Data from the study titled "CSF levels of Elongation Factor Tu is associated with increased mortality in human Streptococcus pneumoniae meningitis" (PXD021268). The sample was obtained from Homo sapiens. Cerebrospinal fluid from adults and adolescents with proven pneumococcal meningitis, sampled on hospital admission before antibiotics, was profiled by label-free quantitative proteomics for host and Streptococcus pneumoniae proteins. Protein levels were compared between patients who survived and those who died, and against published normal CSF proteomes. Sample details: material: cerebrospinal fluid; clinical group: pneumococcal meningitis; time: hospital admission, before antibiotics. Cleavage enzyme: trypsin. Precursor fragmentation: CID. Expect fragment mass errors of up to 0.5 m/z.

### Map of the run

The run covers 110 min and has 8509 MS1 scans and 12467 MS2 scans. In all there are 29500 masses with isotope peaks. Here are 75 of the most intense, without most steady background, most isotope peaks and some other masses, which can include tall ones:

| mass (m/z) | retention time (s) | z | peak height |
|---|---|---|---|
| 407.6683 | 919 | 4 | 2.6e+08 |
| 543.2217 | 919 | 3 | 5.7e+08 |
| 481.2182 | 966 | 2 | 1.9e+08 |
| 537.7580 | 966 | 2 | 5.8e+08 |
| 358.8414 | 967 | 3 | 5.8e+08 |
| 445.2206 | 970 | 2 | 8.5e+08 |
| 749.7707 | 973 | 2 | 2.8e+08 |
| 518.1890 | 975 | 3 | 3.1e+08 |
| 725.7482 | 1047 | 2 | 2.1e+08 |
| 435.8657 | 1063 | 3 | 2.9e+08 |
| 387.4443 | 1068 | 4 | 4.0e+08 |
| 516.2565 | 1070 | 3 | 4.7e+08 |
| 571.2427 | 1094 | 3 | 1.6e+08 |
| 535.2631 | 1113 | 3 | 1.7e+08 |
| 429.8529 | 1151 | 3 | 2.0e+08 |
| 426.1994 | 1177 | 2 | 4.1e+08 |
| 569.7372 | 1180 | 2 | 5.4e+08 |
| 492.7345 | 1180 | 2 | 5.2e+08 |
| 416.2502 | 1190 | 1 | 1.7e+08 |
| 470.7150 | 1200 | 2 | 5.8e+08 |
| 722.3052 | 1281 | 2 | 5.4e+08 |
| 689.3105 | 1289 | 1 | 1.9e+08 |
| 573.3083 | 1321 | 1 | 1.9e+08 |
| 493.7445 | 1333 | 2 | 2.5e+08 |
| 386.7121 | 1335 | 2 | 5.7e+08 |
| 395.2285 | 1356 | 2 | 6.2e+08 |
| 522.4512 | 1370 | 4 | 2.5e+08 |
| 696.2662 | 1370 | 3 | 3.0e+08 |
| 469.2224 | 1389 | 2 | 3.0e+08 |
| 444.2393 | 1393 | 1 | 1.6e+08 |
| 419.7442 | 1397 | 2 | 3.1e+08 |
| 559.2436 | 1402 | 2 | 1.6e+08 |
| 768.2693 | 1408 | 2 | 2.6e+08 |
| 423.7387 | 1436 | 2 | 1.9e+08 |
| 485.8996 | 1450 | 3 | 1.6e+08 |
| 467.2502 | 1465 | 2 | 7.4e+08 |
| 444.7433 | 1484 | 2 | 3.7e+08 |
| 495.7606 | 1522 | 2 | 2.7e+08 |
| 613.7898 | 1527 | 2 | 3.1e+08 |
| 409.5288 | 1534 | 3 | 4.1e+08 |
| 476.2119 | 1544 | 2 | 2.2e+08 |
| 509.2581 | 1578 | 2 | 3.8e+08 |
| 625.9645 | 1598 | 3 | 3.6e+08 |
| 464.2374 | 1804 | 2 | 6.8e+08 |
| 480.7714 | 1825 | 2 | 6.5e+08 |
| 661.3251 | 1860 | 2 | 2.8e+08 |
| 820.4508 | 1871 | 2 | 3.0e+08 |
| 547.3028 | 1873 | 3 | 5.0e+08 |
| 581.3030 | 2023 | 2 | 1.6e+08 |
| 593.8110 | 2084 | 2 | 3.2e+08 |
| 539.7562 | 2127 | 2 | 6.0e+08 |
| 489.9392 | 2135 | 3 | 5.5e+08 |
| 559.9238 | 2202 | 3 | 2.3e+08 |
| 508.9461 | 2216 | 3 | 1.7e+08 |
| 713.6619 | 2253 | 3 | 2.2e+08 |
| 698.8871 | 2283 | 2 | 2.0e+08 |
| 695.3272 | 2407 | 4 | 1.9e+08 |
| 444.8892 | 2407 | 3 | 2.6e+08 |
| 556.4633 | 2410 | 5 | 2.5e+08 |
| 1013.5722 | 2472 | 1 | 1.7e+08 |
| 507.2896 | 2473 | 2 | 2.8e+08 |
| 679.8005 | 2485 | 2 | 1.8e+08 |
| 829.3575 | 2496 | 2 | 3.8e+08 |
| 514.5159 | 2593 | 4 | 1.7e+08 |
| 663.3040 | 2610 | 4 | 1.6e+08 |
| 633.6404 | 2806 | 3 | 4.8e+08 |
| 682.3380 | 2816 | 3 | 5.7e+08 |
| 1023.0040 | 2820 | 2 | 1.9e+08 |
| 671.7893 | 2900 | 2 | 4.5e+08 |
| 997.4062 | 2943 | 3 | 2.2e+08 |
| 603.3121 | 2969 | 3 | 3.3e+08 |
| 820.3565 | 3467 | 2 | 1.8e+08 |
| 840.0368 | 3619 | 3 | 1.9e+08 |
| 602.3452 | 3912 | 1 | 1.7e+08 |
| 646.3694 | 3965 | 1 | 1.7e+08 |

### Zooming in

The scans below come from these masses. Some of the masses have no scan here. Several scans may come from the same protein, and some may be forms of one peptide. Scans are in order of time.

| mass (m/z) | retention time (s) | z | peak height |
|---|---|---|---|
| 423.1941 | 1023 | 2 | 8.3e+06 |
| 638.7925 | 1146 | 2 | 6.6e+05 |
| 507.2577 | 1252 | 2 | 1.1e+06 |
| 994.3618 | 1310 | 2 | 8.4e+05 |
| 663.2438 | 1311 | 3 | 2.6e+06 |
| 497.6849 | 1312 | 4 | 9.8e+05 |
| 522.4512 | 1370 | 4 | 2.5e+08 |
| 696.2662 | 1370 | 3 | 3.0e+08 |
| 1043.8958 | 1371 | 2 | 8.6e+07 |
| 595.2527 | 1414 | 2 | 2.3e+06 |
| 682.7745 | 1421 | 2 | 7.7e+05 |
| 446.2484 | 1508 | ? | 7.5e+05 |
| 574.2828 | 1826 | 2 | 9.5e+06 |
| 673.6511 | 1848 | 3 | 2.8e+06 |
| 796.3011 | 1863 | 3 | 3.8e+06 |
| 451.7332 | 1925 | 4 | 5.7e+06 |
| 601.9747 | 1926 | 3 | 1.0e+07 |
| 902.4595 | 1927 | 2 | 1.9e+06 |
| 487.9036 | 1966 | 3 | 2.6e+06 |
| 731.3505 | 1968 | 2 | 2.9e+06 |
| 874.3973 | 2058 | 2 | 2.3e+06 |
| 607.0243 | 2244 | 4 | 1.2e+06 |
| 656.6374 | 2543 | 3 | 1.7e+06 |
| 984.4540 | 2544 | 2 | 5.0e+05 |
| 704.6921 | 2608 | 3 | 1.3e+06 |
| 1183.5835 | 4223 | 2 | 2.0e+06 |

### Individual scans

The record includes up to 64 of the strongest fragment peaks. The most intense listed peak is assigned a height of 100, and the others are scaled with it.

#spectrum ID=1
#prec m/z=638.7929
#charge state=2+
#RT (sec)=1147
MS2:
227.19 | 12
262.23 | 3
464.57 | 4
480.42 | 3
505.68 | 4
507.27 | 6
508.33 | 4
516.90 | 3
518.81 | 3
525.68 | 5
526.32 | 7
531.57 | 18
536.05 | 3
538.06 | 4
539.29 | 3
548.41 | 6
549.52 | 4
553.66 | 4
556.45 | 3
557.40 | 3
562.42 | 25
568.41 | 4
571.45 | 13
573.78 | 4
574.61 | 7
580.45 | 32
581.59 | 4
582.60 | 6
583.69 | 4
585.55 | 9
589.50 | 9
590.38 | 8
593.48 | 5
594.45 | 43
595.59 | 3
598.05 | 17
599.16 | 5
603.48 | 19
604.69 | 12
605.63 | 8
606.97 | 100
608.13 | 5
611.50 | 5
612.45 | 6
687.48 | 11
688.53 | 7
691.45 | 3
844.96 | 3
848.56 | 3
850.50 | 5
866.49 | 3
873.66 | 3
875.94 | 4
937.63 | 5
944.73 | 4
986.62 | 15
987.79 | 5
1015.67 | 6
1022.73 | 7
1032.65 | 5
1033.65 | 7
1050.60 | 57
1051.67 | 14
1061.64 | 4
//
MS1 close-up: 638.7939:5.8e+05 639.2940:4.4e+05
Marked peaks: 227.19: y2 +HA, 687.48: y6, 944.73: y8 +TR, 1015.67: y9 +A, 262.23: b2 +NM(ox), 850.50: b7, 937.63: b8 +S, 1050.60: b9 +I, 594.45: b10++ +H, 1032.65: b9-H2O, 1033.65: b9-NH3, 585.55: b10-H2O++, 562.42: a5, 590.38: y5 or b5, 1051.67: b9 M+1
Best match: NM(ox)ATRPYSIHA, probability 99%
From: Ceruloplasmin (CP, P00450)

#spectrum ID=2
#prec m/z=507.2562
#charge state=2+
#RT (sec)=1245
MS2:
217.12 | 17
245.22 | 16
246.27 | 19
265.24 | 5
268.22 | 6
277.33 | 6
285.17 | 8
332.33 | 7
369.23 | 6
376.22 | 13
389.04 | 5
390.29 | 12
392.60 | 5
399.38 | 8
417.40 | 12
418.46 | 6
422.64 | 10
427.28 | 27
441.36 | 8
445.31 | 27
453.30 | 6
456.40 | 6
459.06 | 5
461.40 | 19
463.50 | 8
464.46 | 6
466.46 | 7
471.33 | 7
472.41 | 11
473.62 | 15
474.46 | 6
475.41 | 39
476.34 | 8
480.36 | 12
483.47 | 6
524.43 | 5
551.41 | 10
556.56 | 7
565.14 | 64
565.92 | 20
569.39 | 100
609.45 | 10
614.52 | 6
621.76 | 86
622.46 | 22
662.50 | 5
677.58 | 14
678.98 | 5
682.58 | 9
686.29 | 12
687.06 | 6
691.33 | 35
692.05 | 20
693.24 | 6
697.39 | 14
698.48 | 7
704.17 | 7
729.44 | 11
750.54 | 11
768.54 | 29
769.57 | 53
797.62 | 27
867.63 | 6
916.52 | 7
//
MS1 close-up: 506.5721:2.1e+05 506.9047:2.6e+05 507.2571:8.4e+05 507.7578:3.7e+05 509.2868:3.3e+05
Marked peaks: 246.27: y2 +VK, 472.41: y4 +PE, 569.39: y5 +P, 285.17: y5++, 682.58: y6 +I, 769.57: y7 +S, 916.52: y8 +M(ox), 245.22: b2 +PM(ox), 332.33: b3 +S, 445.31: b4 +I, 768.54: b7 +PPE, 867.63: b8 +V, 551.41: y5-H2O, 427.28: b4-H2O, 524.43: b5-H2O, 750.54: b7-H2O, 217.12: a2
Best match: PM(ox)SIPPEVK, probability 99%
From: Alpha-1-antitrypsin (SERPINA1, P01009)

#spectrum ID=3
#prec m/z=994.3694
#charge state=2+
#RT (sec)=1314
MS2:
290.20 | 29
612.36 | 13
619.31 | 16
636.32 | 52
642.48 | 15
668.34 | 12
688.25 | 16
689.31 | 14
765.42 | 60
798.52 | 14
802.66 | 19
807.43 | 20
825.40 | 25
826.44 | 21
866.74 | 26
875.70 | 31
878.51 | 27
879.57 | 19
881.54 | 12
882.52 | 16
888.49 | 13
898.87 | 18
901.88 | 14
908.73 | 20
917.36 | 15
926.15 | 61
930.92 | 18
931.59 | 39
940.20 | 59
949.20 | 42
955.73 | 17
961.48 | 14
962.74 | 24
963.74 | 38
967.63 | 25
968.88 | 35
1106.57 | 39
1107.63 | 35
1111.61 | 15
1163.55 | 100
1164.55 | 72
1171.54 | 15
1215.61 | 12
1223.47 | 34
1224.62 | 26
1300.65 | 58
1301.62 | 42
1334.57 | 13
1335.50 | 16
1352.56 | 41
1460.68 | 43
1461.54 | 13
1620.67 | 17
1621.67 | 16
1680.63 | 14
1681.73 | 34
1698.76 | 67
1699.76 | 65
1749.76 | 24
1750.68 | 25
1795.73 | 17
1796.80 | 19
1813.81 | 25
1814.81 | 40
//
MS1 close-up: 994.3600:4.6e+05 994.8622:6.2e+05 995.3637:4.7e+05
Marked peaks: 290.20: y2 +DR, 636.32: y5 +C(cam)AD, 765.42: y6 +E, 878.51: y7 +L, 1106.57: y9 +DL, 1163.55: y10 +G, 1300.65: y11 +H, 1460.68: y12 +C(cam), 1620.67: y13 +C(cam), 1749.76: y14 +E, 875.70: y14++, 926.15: y15++ +T, 688.25: b5, 825.40: b6 +H, 882.52: b7 +G, 1223.47: b10 +DLL, 612.36: b10++, 1352.56: b11 +E, 1698.76: b14 +C(cam)AD, 1813.81: b15 +D, 619.31: y5-NH3, 807.43: b6-H2O, 1334.57: b11-H2O, 1680.63: b14-H2O, 1795.73: b15-H2O, 879.57: y7 M+1, 1164.55: y10 M+1, 1224.62: b10 M+1, 1301.62: y11 M+1, 1461.54: y12 M+1, 1621.67: y13 M+1, 1699.76: b14 M+1, 1750.68: y14 M+1, 1796.80: b15-H2O M+1
Best match: HTEC(cam)C(cam)HGDLLEC(cam)ADDR, probability 90%
From: Albumin (ALB, P02768)

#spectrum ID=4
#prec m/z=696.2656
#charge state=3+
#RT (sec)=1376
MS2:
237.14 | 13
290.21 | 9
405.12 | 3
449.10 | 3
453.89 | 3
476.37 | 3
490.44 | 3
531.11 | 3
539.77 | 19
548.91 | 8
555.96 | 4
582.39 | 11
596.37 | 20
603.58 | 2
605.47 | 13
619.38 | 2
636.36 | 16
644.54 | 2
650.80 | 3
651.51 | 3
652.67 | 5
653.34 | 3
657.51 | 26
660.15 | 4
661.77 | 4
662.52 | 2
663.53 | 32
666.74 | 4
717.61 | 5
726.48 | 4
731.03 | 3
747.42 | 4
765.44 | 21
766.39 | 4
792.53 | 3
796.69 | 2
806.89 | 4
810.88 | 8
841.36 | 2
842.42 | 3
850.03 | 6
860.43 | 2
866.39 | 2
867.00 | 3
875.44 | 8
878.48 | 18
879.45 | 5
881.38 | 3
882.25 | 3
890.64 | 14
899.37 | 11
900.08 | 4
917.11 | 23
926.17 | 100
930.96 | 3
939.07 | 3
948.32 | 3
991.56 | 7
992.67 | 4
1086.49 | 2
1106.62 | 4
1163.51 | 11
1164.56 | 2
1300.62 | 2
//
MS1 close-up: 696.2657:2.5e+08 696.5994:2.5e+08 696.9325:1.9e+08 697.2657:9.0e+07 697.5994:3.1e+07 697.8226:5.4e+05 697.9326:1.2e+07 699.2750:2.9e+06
Against scan 3, the neutral mass is about 99.05 Da heavier. Recurring here: scan 3's y5, y6, y7, y9, y10, y11, y14++ and y15++.
Marked peaks: 290.21: y2 +DR, 476.37: y4 +AD, 636.36: y5 +C(cam), 765.44: y6 +E, 878.48: y7 +L, 991.56: y8 +L, 1106.62: y9 +D, 1163.51: y10 +G, 582.39: y10++, 1300.62: y11 +H, 650.80: y11++, 731.03: y12++ +C(cam), 810.88: y13++ +C(cam), 875.44: y14++ +E, 926.17: y15++ +T, 663.53: y16+++ +H, 237.14: b2 +VH, 548.91: b9++, 605.47: b10++ +L, 726.48: b12++ +LE, 899.37: b15++ +C(cam)AD, 747.42: y6-H2O, 860.43: y7-H2O, 917.11: y15-H2O++, 657.51: y16-H2O+++, 539.77: b9-H2O++, 596.37: b10-H2O++, 890.64: b15-H2O++, 766.39: y6 M+1, 879.45: y7 M+1, 992.67: y8 M+1, 1164.56: y10 M+1
Best match: VHTEC(cam)C(cam)HGDLLEC(cam)ADDR, probability 99%
From: Albumin (ALB, P02768)

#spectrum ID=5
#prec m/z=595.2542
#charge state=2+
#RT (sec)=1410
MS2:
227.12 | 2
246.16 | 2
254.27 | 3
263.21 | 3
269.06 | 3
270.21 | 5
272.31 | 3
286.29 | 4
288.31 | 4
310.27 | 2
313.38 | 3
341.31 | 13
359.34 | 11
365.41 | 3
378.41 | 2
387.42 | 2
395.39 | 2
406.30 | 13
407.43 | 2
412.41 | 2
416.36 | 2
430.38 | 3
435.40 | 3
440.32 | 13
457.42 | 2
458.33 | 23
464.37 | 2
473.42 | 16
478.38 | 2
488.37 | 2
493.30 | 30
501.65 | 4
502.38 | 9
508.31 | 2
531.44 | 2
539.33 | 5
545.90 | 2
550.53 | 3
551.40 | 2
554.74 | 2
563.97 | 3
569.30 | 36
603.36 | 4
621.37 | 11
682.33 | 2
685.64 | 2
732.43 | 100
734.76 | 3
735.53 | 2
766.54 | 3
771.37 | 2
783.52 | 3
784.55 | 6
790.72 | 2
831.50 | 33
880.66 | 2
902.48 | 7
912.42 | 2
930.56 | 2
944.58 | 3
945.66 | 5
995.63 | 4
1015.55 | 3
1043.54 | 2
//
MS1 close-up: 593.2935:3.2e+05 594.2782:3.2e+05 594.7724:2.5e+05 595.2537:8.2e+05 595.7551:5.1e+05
Marked peaks: 406.30: y3 +C(cam)AR, 569.30: y4 +Y, 732.43: y5 +Y, 831.50: y6 +V, 902.48: y7 +A, 502.38: y8++ +T, 288.31: b3 +ADT, 359.34: b4 +A, 458.33: b5 +V, 621.37: b6 +Y, 784.55: b7 +Y, 944.58: b8 +C(cam), 1015.55: b9 +A, 493.30: y8-H2O++, 270.21: b3-H2O, 341.31: b4-H2O, 440.32: b5-H2O, 603.36: b6-H2O, 766.54: b7-H2O, 430.38: a5, 407.43: y3 M+1
Best match: ADTAVYYC(cam)AR, probability 99%
From: Immunoglobulin heavy variable 4-38-2 (IGHV4-38-2, P0DP08) (or a close relative)

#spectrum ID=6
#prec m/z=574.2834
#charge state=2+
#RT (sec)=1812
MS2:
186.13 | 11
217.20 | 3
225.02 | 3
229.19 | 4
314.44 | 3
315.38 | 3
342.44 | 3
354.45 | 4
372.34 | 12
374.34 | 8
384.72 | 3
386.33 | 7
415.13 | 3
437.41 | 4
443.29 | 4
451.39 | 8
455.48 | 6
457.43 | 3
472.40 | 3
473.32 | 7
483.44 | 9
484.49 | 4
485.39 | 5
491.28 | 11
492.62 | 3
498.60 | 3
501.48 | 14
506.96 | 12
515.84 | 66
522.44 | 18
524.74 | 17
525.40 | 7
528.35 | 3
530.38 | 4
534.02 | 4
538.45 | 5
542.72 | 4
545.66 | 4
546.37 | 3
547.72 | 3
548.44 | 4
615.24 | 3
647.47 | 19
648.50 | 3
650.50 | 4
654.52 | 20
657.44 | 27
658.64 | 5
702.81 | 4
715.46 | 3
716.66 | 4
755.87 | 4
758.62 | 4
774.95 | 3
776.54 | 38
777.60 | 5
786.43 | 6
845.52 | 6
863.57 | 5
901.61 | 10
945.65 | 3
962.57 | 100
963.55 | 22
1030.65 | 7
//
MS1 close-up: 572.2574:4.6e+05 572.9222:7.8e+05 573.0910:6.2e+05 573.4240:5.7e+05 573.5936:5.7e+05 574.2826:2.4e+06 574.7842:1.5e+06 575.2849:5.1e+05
Marked peaks: 491.28: y4, 647.47: y5 +R, 776.54: y6 +E, 962.57: y7 +W, 186.13: b2 +GK, 372.34: b3 +W, 501.48: b4 +E, 657.44: b5 +R, 901.61: b7 +PF, 1030.65: b8 +E, 515.84: b8++, 229.19: y2-H2O, 945.65: y7-NH3, 354.45: b3-H2O, 483.44: b4-H2O, 484.49: b4-H2O M+1, 648.50: y5 M+1, 777.60: y6 M+1, 963.55: y7 M+1
Best match: GKWERPFEV, probability 99%
From: Alpha-1-antitrypsin (SERPINA1, P01009)

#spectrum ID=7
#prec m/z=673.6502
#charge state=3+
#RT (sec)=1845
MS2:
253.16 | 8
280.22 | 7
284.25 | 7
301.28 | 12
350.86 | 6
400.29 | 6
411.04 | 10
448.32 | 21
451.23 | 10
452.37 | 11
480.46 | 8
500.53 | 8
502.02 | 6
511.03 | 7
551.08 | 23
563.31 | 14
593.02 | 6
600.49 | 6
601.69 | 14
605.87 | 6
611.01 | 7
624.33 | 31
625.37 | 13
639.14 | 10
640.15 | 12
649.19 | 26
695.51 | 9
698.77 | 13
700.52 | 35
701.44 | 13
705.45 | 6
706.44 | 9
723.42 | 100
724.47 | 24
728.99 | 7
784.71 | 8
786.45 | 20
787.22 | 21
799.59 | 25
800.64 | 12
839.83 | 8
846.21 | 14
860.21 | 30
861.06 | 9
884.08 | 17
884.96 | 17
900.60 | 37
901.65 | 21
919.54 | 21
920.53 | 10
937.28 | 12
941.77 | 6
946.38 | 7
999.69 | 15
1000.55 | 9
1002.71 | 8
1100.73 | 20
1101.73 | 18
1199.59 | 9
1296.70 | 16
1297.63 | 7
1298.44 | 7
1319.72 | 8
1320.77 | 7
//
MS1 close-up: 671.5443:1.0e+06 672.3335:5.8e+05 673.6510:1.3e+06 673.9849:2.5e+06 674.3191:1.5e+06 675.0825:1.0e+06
Marked peaks: 301.28: y3 +PGK, 448.32: y4 +F, 563.31: y5 +D, 700.52: y6 +H, 350.86: y6++, 799.59: y7 +V, 400.29: y7++, 900.60: y8 +T, 999.69: y9 +V, 500.53: y9++, 1100.73: y10 +T, 551.08: y10++, 1199.59: y11 +V, 600.49: y11++, 1296.70: y12 +P, 649.19: y12++, 698.77: y13++ +V, 784.71: y15++ +GD, 884.08: y17++ +AQ, 941.77: y18++ +D, 253.16: b2 +HD, 452.37: b4 +AQ, 624.33: b6 +GD, 723.42: b7 +V, 411.04: b8++ +P, 919.54: b9 +V, 511.03: b10++ +T, 611.01: b12++ +VT, 1319.72: b13 +V, 728.99: b14++ +H, 786.45: b15++ +D, 860.21: b16++ +F, 937.28: b18++ +PG, 284.25: y3-NH3, 640.15: y12-H2O++, 705.45: b7-H2O, 706.44: b7-NH3, 502.02: b10-H2O++, 695.51: a7, 451.23: b9-H2O++ or y8++, 625.37: b6 M+1, 701.44: y6 M+1, 724.47: b7 M+1, 800.64: y7 M+1, 901.65: y8 M+1, 920.53: b9 M+1, 1000.55: y9 M+1, 1101.73: y10 M+1, 1297.63: y12 M+1, 1320.77: b13 M+1
Best match: HDAQGDVPVTVTVHDFPGK, probability 99%
From: Complement C3 (C3, P01024)

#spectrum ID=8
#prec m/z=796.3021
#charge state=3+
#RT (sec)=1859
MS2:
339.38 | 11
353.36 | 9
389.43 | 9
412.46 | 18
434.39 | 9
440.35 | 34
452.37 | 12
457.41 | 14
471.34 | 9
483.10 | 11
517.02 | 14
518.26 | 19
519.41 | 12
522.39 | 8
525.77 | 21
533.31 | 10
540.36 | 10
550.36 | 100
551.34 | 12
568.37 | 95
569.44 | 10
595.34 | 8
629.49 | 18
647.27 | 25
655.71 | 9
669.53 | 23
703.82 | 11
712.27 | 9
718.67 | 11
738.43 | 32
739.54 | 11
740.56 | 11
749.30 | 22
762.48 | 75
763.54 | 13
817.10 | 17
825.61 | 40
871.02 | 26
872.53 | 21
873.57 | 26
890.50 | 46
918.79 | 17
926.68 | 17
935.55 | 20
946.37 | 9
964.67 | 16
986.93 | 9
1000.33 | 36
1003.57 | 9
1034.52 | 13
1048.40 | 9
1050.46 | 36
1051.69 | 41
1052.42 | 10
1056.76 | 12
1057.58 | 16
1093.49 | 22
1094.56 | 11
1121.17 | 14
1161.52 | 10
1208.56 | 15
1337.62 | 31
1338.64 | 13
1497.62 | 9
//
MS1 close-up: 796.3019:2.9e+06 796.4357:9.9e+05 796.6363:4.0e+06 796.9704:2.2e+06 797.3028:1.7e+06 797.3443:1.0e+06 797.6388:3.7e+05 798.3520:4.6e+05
Marked peaks: 518.26: y4, 647.27: y5 +E, 762.48: y6 +D, 890.50: y7 +Q, 1050.46: y8 +C(cam), 525.77: y8++, 712.27: y11++ +EDE, 825.61: y13++ +PE, 986.93: y15++ +HW, 1051.69: y16++ +E, 738.43: b5, 1093.49: b8 +PEE, 1208.56: b9 +D, 1337.62: b10 +E, 669.53: b10++, 1497.62: b11 +C(cam), 749.30: b11++, 871.02: b13++ +QD, 935.55: b14++ +E, 1000.33: b15++ +E, 1121.17: b17++ +NQ, 1161.52: y9-H2O, 946.37: b7-H2O, 739.54: b5 M+1, 763.54: y6 M+1, 1094.56: b8 M+1, 1338.64: b10 M+1
Best match: WVEHWPEEDEC(cam)QDEENQK, probability 99%
From: Complement C3 (C3, P01024)

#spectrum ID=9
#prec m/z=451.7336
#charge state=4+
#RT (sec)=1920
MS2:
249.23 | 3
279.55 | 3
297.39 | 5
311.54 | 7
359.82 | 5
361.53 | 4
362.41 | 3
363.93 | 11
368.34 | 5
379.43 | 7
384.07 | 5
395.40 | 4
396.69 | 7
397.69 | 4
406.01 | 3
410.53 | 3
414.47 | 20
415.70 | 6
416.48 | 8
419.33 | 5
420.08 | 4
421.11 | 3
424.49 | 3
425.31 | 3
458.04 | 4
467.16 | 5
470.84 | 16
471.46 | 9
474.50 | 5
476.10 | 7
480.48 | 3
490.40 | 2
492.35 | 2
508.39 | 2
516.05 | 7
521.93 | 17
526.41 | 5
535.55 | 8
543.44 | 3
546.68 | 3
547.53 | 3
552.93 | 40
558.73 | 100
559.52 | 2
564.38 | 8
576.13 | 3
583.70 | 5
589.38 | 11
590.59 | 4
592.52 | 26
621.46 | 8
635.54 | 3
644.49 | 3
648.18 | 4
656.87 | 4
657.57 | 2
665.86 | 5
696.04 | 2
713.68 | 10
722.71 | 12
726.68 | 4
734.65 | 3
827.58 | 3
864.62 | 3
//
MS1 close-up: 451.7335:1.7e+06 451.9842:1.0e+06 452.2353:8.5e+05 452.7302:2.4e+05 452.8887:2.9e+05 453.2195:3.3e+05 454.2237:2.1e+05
Marked peaks: 589.38: y5, 363.93: y6++ +H, 827.58: y7 +T, 414.47: y7++, 470.84: y8++ +L, 592.52: y10++ +NE, 521.93: y13+++ +HLE, 379.43: b3 +LQH, 492.35: b4 +L, 621.46: b5 +E, 864.62: b7 +NE, 722.71: b12++, 558.73: y14-H2O+++, 713.68: y12++ or b12-H2O++
Best match: LQHLENELTHDIITK, probability 99%
From: Alpha-1-antitrypsin (SERPINA1, P01009)

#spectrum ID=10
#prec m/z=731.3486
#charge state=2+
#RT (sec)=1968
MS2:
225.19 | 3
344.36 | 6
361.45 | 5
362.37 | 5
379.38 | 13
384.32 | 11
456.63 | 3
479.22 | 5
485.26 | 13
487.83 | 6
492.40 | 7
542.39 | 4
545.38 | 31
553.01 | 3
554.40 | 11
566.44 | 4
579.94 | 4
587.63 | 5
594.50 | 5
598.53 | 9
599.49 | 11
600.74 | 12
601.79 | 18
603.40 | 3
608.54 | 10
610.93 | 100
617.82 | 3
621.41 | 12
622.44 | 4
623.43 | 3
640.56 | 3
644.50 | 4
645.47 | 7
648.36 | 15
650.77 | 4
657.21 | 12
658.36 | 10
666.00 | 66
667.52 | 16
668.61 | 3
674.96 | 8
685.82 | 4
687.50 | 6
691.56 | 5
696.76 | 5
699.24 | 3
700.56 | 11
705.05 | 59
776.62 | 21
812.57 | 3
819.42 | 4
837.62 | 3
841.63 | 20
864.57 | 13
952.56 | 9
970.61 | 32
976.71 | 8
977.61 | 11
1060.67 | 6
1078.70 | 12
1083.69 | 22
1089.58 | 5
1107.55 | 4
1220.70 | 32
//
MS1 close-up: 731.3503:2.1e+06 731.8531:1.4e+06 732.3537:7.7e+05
Relative to scan 9, the neutral mass is about 342.22 Da lighter. Recurring here: scan 9's b3, b4, b5 and b7. Shifted by that mass: scan 9's y7 to 485.26 (y4 here).
Marked peaks: 384.32: y3 +HDI, 485.26: y4 +T, 598.53: y5 +L, 841.63: y7 +NE, 970.61: y8 +E, 1083.69: y9 +L, 542.39: y9++, 1220.70: y10 +H, 610.93: y10++, 674.96: y11++ +Q, 379.38: b3 +LQH, 492.40: b4 +L, 621.41: b5 +E, 864.57: b7 +NE, 977.61: b8 +L, 1078.70: b9 +T, 608.54: b10++ +H, 952.56: y8-H2O, 225.19: b2-NH3, 361.45: b3-H2O, 603.40: b5-H2O, 1060.67: b9-H2O, 666.00: b11++ or y11-H2O++, 622.44: b5 M+1
Best match: LQHLENELTHDI, probability 99%
From: Alpha-1-antitrypsin (SERPINA1, P01009)

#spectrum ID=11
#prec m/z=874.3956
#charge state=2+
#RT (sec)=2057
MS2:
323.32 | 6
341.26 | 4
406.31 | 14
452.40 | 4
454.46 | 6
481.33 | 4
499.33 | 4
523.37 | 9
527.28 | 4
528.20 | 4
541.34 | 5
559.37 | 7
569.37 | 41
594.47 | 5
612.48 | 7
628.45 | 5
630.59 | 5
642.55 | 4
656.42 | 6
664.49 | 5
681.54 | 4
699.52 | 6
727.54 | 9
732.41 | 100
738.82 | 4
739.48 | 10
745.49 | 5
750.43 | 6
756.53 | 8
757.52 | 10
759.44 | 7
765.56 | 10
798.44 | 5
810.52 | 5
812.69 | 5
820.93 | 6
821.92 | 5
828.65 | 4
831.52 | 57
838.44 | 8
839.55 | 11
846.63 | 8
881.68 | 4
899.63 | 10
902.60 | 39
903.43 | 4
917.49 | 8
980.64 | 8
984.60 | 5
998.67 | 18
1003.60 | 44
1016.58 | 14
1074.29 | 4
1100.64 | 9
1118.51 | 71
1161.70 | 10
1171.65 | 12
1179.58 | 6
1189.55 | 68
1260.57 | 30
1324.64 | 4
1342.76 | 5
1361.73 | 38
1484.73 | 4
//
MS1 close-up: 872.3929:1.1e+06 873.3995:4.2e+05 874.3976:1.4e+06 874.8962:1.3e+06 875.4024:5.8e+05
Compared with scan 5, this peptide measures about 558.28 Da heavier. Shared peaks include scan 5's y3, y4, y5, y6 and y7. Shifted by that mass: that scan's b3 to 846.63 (b9 here), b4 to 917.49 (b10 here), b5 to 1016.58 (b11 here), b6 to 1179.58 (b12 here), b7 to 1342.76 (b13 here).
Marked peaks: 406.31: y3 +C(cam)AR, 569.37: y4 +Y, 732.41: y5 +Y, 831.52: y6 +V, 902.60: y7 +A, 1003.60: y8 +T, 1118.51: y9 +D, 1189.55: y10 +A, 1260.57: y11 +A, 1361.73: y12 +T, 681.54: y12++, 559.37: b6, 745.49: b8 +AD, 846.63: b9 +T, 917.49: b10 +A, 1016.58: b11 +V, 1179.58: b12 +Y, 1342.76: b13 +Y, 1100.64: y9-H2O, 1171.65: y10-H2O, 765.56: y14-H2O++, 541.34: b6-H2O, 612.48: b7-H2O, 727.54: b8-H2O, 828.65: b9-H2O, 899.63: b10-H2O, 998.67: b11-H2O, 1161.70: b12-H2O, 1324.64: b13-H2O, 1484.73: b14-H2O, 903.43: y7 M+1
Best match: LSSVTAADTAVYYC(cam)AR, probability 99%
From: Immunoglobulin heavy variable 4-38-2 (IGHV4-38-2, P0DP08) (or a close relative)

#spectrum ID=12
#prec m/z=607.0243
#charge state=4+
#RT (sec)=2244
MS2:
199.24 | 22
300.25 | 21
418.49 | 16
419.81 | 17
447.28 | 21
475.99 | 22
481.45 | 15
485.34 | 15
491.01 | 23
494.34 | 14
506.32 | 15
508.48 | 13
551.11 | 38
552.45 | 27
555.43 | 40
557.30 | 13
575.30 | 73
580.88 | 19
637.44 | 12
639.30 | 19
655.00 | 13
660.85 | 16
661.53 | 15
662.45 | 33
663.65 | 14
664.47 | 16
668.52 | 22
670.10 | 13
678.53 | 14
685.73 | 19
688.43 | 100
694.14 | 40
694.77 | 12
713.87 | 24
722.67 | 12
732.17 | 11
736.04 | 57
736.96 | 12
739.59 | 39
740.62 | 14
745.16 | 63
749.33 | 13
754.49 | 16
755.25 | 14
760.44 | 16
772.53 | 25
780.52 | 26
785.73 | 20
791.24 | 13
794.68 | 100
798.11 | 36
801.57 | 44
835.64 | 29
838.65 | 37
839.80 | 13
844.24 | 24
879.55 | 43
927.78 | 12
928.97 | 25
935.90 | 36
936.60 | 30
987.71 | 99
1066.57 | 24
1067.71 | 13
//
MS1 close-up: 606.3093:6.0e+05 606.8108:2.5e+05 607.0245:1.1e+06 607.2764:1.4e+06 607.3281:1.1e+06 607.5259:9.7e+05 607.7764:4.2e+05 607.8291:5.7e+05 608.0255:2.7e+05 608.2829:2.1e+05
Marked peaks: 418.49: y4, 555.43: y5 +H, 668.52: y6 +L, 739.59: y7 +A, 838.65: y8 +V, 754.49: y14++, 798.11: y15++ +S, 662.45: y19+++, 694.14: b13++, 745.16: b14++ +T, 794.68: b15++ +V, 844.24: b16++ +V, 879.55: b17++ +A, 935.90: b18++ +L, 736.04: b14-H2O++, 740.62: y7 M+1, 839.80: y8 M+1
Best match: QQNAQGGFSSTQDTVVALHALSK with a calcium ion in place of two protons (+37.947 Da) (unlocalised), probability 40% / something unlisted, probability 60%
From: Alpha-2-macroglobulin (A2M, P01023), if the peptide is right

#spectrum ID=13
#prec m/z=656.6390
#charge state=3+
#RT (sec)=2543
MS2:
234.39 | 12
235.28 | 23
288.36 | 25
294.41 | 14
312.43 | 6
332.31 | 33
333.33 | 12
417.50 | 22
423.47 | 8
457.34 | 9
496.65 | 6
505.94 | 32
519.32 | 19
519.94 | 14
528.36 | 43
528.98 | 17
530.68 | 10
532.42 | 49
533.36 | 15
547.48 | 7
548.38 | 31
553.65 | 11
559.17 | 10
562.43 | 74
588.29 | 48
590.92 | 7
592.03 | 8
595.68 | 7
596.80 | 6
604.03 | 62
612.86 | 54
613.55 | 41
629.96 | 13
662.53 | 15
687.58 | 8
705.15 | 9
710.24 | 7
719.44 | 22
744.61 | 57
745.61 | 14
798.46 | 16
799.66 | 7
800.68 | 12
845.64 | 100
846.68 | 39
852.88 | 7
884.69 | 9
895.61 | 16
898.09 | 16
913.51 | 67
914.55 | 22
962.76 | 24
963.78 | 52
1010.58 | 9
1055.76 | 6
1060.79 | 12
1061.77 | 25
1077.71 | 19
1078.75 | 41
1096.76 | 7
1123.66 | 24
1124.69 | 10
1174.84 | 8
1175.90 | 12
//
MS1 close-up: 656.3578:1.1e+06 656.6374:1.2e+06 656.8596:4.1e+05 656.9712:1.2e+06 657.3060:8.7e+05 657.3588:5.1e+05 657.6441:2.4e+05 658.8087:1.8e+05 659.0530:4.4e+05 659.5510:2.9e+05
Marked peaks: 288.36: y2 +IR, 417.50: y3 +E, 532.42: y4 +D, 744.61: y6 +VI, 845.64: y7 +T, 1055.76: y9 +PI, 528.36: y9++, 798.46: b8, 913.51: b9 +D, 457.34: b9++, 1010.58: b10 +P, 505.94: b10++, 1123.66: b11 +I, 562.43: b11++, 612.86: b12++ +T, 662.53: b13++ +V, 604.03: b12-H2O++, 519.32: b5-H2O or y9-H2O++, 533.36: y4 M+1, 745.61: y6 M+1, 846.68: y7 M+1, 914.55: b9 M+1, 1124.69: b11 M+1
Best match: DGLHNM(ox)GGDPITVIDEIR, probability 98%
From: Complement factor B (CFB, P00751)

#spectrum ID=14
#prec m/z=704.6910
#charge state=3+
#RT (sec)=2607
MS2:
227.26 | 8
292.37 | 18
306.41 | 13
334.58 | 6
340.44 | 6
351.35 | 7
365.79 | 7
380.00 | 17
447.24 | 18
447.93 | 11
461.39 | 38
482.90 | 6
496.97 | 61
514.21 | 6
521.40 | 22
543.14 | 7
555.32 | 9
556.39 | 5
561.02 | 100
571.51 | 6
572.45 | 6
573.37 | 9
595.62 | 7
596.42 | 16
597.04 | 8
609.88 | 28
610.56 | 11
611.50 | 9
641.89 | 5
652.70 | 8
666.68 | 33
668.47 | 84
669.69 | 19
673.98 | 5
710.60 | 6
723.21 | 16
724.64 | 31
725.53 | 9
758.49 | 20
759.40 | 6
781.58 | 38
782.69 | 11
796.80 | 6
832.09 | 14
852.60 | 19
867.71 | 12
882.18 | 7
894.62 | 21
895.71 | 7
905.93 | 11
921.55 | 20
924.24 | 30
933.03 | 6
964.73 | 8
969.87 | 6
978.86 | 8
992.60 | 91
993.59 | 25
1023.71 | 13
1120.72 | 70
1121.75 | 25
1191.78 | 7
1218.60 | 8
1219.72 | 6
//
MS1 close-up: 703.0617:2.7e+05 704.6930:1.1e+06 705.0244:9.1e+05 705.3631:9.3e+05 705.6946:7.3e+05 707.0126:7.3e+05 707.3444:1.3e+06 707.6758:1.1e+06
Marked peaks: 521.40: y4, 668.47: y5 +F, 781.58: y6 +L, 894.62: y7 +L, 447.93: y7++, 1023.71: y8 +E, 1120.72: y9 +P, 561.02: y9++, 1191.78: y10 +A, 596.42: y10++, 351.35: b2 +(cam)-RH, 306.41: b4++ +PY, 758.49: b5 +F, 380.00: b5++, 921.55: b6 +Y, 461.39: b6++, 992.60: b7 +A, 496.97: b7++, 1218.60: b9 +PE, 609.88: b9++, 666.68: b10++ +L, 723.21: b11++ +L, 905.93: b14++ +FFA, 969.87: b15++ +K, 759.40: b5 M+1, 782.69: y6 M+1, 895.71: y7 M+1, 993.59: b7 M+1, 1121.75: y9 M+1, 1219.72: b9 M+1
Best match: (cam)-RHPYFYAPELLFFAKR, probability 55% / RH(cam)PYFYAPELLFFAKR, probability 30%
Positional isomers that this scan does not fully resolve.
From: Albumin (ALB, P02768)

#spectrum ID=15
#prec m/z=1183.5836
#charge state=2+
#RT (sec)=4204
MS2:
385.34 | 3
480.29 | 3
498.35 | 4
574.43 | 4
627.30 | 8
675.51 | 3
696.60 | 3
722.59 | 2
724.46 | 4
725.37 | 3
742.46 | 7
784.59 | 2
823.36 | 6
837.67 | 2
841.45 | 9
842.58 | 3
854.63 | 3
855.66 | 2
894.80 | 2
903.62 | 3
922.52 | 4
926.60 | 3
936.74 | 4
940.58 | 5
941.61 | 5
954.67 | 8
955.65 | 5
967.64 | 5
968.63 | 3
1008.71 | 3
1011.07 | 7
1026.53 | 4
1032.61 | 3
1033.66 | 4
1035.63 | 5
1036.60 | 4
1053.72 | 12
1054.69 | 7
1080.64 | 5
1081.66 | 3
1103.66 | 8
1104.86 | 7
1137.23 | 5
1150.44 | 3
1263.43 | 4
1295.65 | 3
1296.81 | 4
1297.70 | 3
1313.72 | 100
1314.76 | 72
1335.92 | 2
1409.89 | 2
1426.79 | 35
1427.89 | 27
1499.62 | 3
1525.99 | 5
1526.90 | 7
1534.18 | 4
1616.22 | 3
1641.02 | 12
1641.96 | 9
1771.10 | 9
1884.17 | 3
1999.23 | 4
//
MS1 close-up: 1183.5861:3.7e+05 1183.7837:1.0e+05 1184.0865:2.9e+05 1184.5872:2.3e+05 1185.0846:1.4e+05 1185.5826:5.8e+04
Marked peaks: 903.62: y7, 1032.61: y8 +E, 1103.66: y9 +A, 1313.72: y11 +PL, 1884.17: y16, 1053.72: b9, 841.45: b15++, 1295.65: y11-H2O, 1296.81: y11-NH3, 1409.89: y12-H2O, 922.52: b8-NH3, 1035.63: b9-H2O, 1054.69: b9 M+1, 1297.70: y11-NH3 M+1, 1314.76: y11 M+1
Best match: HPTFNKITNPLAEFAFSLYR, probability 50% / HPTFNKITPNLAEFAFSLYR, probability 25% / something unlisted, probability 25%
The peaks leave doubt about the order of one residue pair.

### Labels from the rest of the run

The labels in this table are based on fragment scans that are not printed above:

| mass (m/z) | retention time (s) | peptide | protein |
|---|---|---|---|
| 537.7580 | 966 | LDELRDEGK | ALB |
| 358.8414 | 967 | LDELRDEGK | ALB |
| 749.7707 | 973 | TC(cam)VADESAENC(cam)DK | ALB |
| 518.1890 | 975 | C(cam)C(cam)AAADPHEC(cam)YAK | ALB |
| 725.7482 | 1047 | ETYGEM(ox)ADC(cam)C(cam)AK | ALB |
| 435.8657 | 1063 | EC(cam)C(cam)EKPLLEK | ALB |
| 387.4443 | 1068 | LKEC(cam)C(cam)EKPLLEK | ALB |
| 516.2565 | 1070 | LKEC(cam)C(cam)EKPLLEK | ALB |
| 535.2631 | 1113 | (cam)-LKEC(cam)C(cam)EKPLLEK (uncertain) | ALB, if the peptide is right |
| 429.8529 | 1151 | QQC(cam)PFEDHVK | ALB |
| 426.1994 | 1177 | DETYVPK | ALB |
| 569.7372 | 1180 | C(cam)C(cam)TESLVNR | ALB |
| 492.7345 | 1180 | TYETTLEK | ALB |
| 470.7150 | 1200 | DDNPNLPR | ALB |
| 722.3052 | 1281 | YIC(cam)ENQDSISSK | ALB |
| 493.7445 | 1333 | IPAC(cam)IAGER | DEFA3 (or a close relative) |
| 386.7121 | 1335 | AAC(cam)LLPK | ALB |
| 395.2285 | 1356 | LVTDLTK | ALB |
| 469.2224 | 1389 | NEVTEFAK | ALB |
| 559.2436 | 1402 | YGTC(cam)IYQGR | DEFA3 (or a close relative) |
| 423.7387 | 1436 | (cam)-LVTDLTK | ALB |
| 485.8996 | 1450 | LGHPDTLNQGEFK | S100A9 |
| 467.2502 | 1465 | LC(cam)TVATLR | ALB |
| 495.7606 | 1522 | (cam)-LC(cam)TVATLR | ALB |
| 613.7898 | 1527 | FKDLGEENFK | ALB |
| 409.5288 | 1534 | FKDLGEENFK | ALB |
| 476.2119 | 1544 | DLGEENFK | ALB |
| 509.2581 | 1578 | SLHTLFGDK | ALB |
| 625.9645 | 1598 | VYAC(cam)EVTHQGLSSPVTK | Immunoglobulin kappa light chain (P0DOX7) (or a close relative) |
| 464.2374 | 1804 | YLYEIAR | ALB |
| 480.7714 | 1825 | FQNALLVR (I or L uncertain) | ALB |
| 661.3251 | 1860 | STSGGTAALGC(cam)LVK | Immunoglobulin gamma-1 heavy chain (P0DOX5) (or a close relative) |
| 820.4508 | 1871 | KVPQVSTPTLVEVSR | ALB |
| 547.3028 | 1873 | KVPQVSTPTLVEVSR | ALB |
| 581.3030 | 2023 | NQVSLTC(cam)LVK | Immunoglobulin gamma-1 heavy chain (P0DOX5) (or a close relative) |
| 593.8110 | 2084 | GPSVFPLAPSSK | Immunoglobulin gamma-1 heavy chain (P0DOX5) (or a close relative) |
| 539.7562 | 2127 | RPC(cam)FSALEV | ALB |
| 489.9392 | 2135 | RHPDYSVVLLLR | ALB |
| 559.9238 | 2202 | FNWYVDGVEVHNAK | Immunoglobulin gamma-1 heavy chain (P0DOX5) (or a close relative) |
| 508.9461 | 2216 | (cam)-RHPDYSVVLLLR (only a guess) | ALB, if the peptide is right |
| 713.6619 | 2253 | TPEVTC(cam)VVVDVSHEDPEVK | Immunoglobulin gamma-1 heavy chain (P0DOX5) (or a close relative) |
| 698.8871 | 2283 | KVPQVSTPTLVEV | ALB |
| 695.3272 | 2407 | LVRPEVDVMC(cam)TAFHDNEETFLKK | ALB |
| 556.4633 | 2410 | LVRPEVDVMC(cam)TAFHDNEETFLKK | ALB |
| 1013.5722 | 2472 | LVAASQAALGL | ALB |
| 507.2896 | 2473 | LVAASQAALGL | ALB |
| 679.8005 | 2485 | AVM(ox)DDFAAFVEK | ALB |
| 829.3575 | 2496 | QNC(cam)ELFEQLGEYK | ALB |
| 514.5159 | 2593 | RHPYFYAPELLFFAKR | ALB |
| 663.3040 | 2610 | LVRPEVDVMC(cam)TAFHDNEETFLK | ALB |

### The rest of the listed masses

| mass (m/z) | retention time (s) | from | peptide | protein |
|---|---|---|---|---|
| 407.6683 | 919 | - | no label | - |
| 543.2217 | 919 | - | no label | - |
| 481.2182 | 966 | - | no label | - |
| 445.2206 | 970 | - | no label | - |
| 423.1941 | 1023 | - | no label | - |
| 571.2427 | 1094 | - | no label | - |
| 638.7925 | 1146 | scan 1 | NM(ox)ATRPYSIHA | CP |
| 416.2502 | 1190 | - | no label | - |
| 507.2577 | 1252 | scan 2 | PM(ox)SIPPEVK | SERPINA1 |
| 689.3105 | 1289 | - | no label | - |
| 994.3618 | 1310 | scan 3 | HTEC(cam)C(cam)HGDLLEC(cam)ADDR | ALB |
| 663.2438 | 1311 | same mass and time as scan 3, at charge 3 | HTEC(cam)C(cam)HGDLLEC(cam)ADDR | ALB |
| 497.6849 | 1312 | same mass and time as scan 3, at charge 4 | HTEC(cam)C(cam)HGDLLEC(cam)ADDR | ALB |
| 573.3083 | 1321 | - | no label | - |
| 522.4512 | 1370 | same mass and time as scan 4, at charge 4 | VHTEC(cam)C(cam)HGDLLEC(cam)ADDR | ALB |
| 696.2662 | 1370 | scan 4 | VHTEC(cam)C(cam)HGDLLEC(cam)ADDR | ALB |
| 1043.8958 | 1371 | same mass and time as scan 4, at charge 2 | VHTEC(cam)C(cam)HGDLLEC(cam)ADDR | ALB |
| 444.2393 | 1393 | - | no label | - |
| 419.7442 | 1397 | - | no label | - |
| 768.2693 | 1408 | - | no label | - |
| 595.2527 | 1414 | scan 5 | ADTAVYYC(cam)AR | IGHV4-38-2 (or a close relative) |
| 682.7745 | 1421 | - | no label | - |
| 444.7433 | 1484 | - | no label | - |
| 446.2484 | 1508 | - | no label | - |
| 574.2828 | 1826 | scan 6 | GKWERPFEV | SERPINA1 |
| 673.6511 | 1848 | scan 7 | HDAQGDVPVTVTVHDFPGK | C3 |
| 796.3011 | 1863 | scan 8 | WVEHWPEEDEC(cam)QDEENQK | C3 |
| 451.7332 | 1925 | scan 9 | LQHLENELTHDIITK | SERPINA1 |
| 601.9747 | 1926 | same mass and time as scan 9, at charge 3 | LQHLENELTHDIITK | SERPINA1 |
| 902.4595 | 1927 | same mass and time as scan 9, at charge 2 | LQHLENELTHDIITK | SERPINA1 |
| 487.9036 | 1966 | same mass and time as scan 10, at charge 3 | LQHLENELTHDI | SERPINA1 |
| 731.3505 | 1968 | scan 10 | LQHLENELTHDI | SERPINA1 |
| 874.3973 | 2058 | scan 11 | LSSVTAADTAVYYC(cam)AR | IGHV4-38-2 (or a close relative) |
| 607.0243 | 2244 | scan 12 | QQNAQGGFSSTQDTVVALHALSK plus a calcium ion in place of two protons (+37.947 Da), site not determined (only a guess) | A2M, if the peptide is right |
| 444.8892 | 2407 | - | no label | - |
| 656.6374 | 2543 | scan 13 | DGLHNM(ox)GGDPITVIDEIR | CFB |
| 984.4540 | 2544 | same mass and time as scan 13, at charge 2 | DGLHNM(ox)GGDPITVIDEIR | CFB |
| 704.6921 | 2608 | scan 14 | (cam)-RHPYFYAPELLFFAKR (site uncertain) | ALB |
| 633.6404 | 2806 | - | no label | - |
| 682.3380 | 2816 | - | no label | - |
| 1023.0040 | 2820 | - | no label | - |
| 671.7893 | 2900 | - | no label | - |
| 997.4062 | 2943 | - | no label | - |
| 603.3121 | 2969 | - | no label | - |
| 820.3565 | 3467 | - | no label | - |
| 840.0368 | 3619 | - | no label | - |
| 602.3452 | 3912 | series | probably a PEG-type polymer or detergent, in a series with steps of C2H4O | - |
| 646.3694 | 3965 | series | probably a PEG-type polymer or detergent, in a series with steps of C2H4O | - |
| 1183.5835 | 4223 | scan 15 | HPTFNKITNPLAEFAFSLYR (only a guess) | - |

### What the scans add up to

- Scans 2, 6, 9 and 10: 4 peptides of Alpha-1-antitrypsin (SERPINA1, P01009). These scans cover residues 216-224, 284-298 and 381-389 of its 418 residues.
- Scans 3, 4 and 14: 3 peptides of Albumin (ALB, P02768). These scans cover residues 169-184 and 265-281 of its 609 residues.
- Scans 5 and 11: 2 peptides of Immunoglobulin heavy variable 4-38-2 (IGHV4-38-2, P0DP08). These scans cover residues 102-117 of its 117 residues. Each could also come from a close relative.
- Scans 7 and 8: 2 peptides of Complement C3 (C3, P01024). These scans cover residues 47-65 and 1627-1644 of its 1663 residues.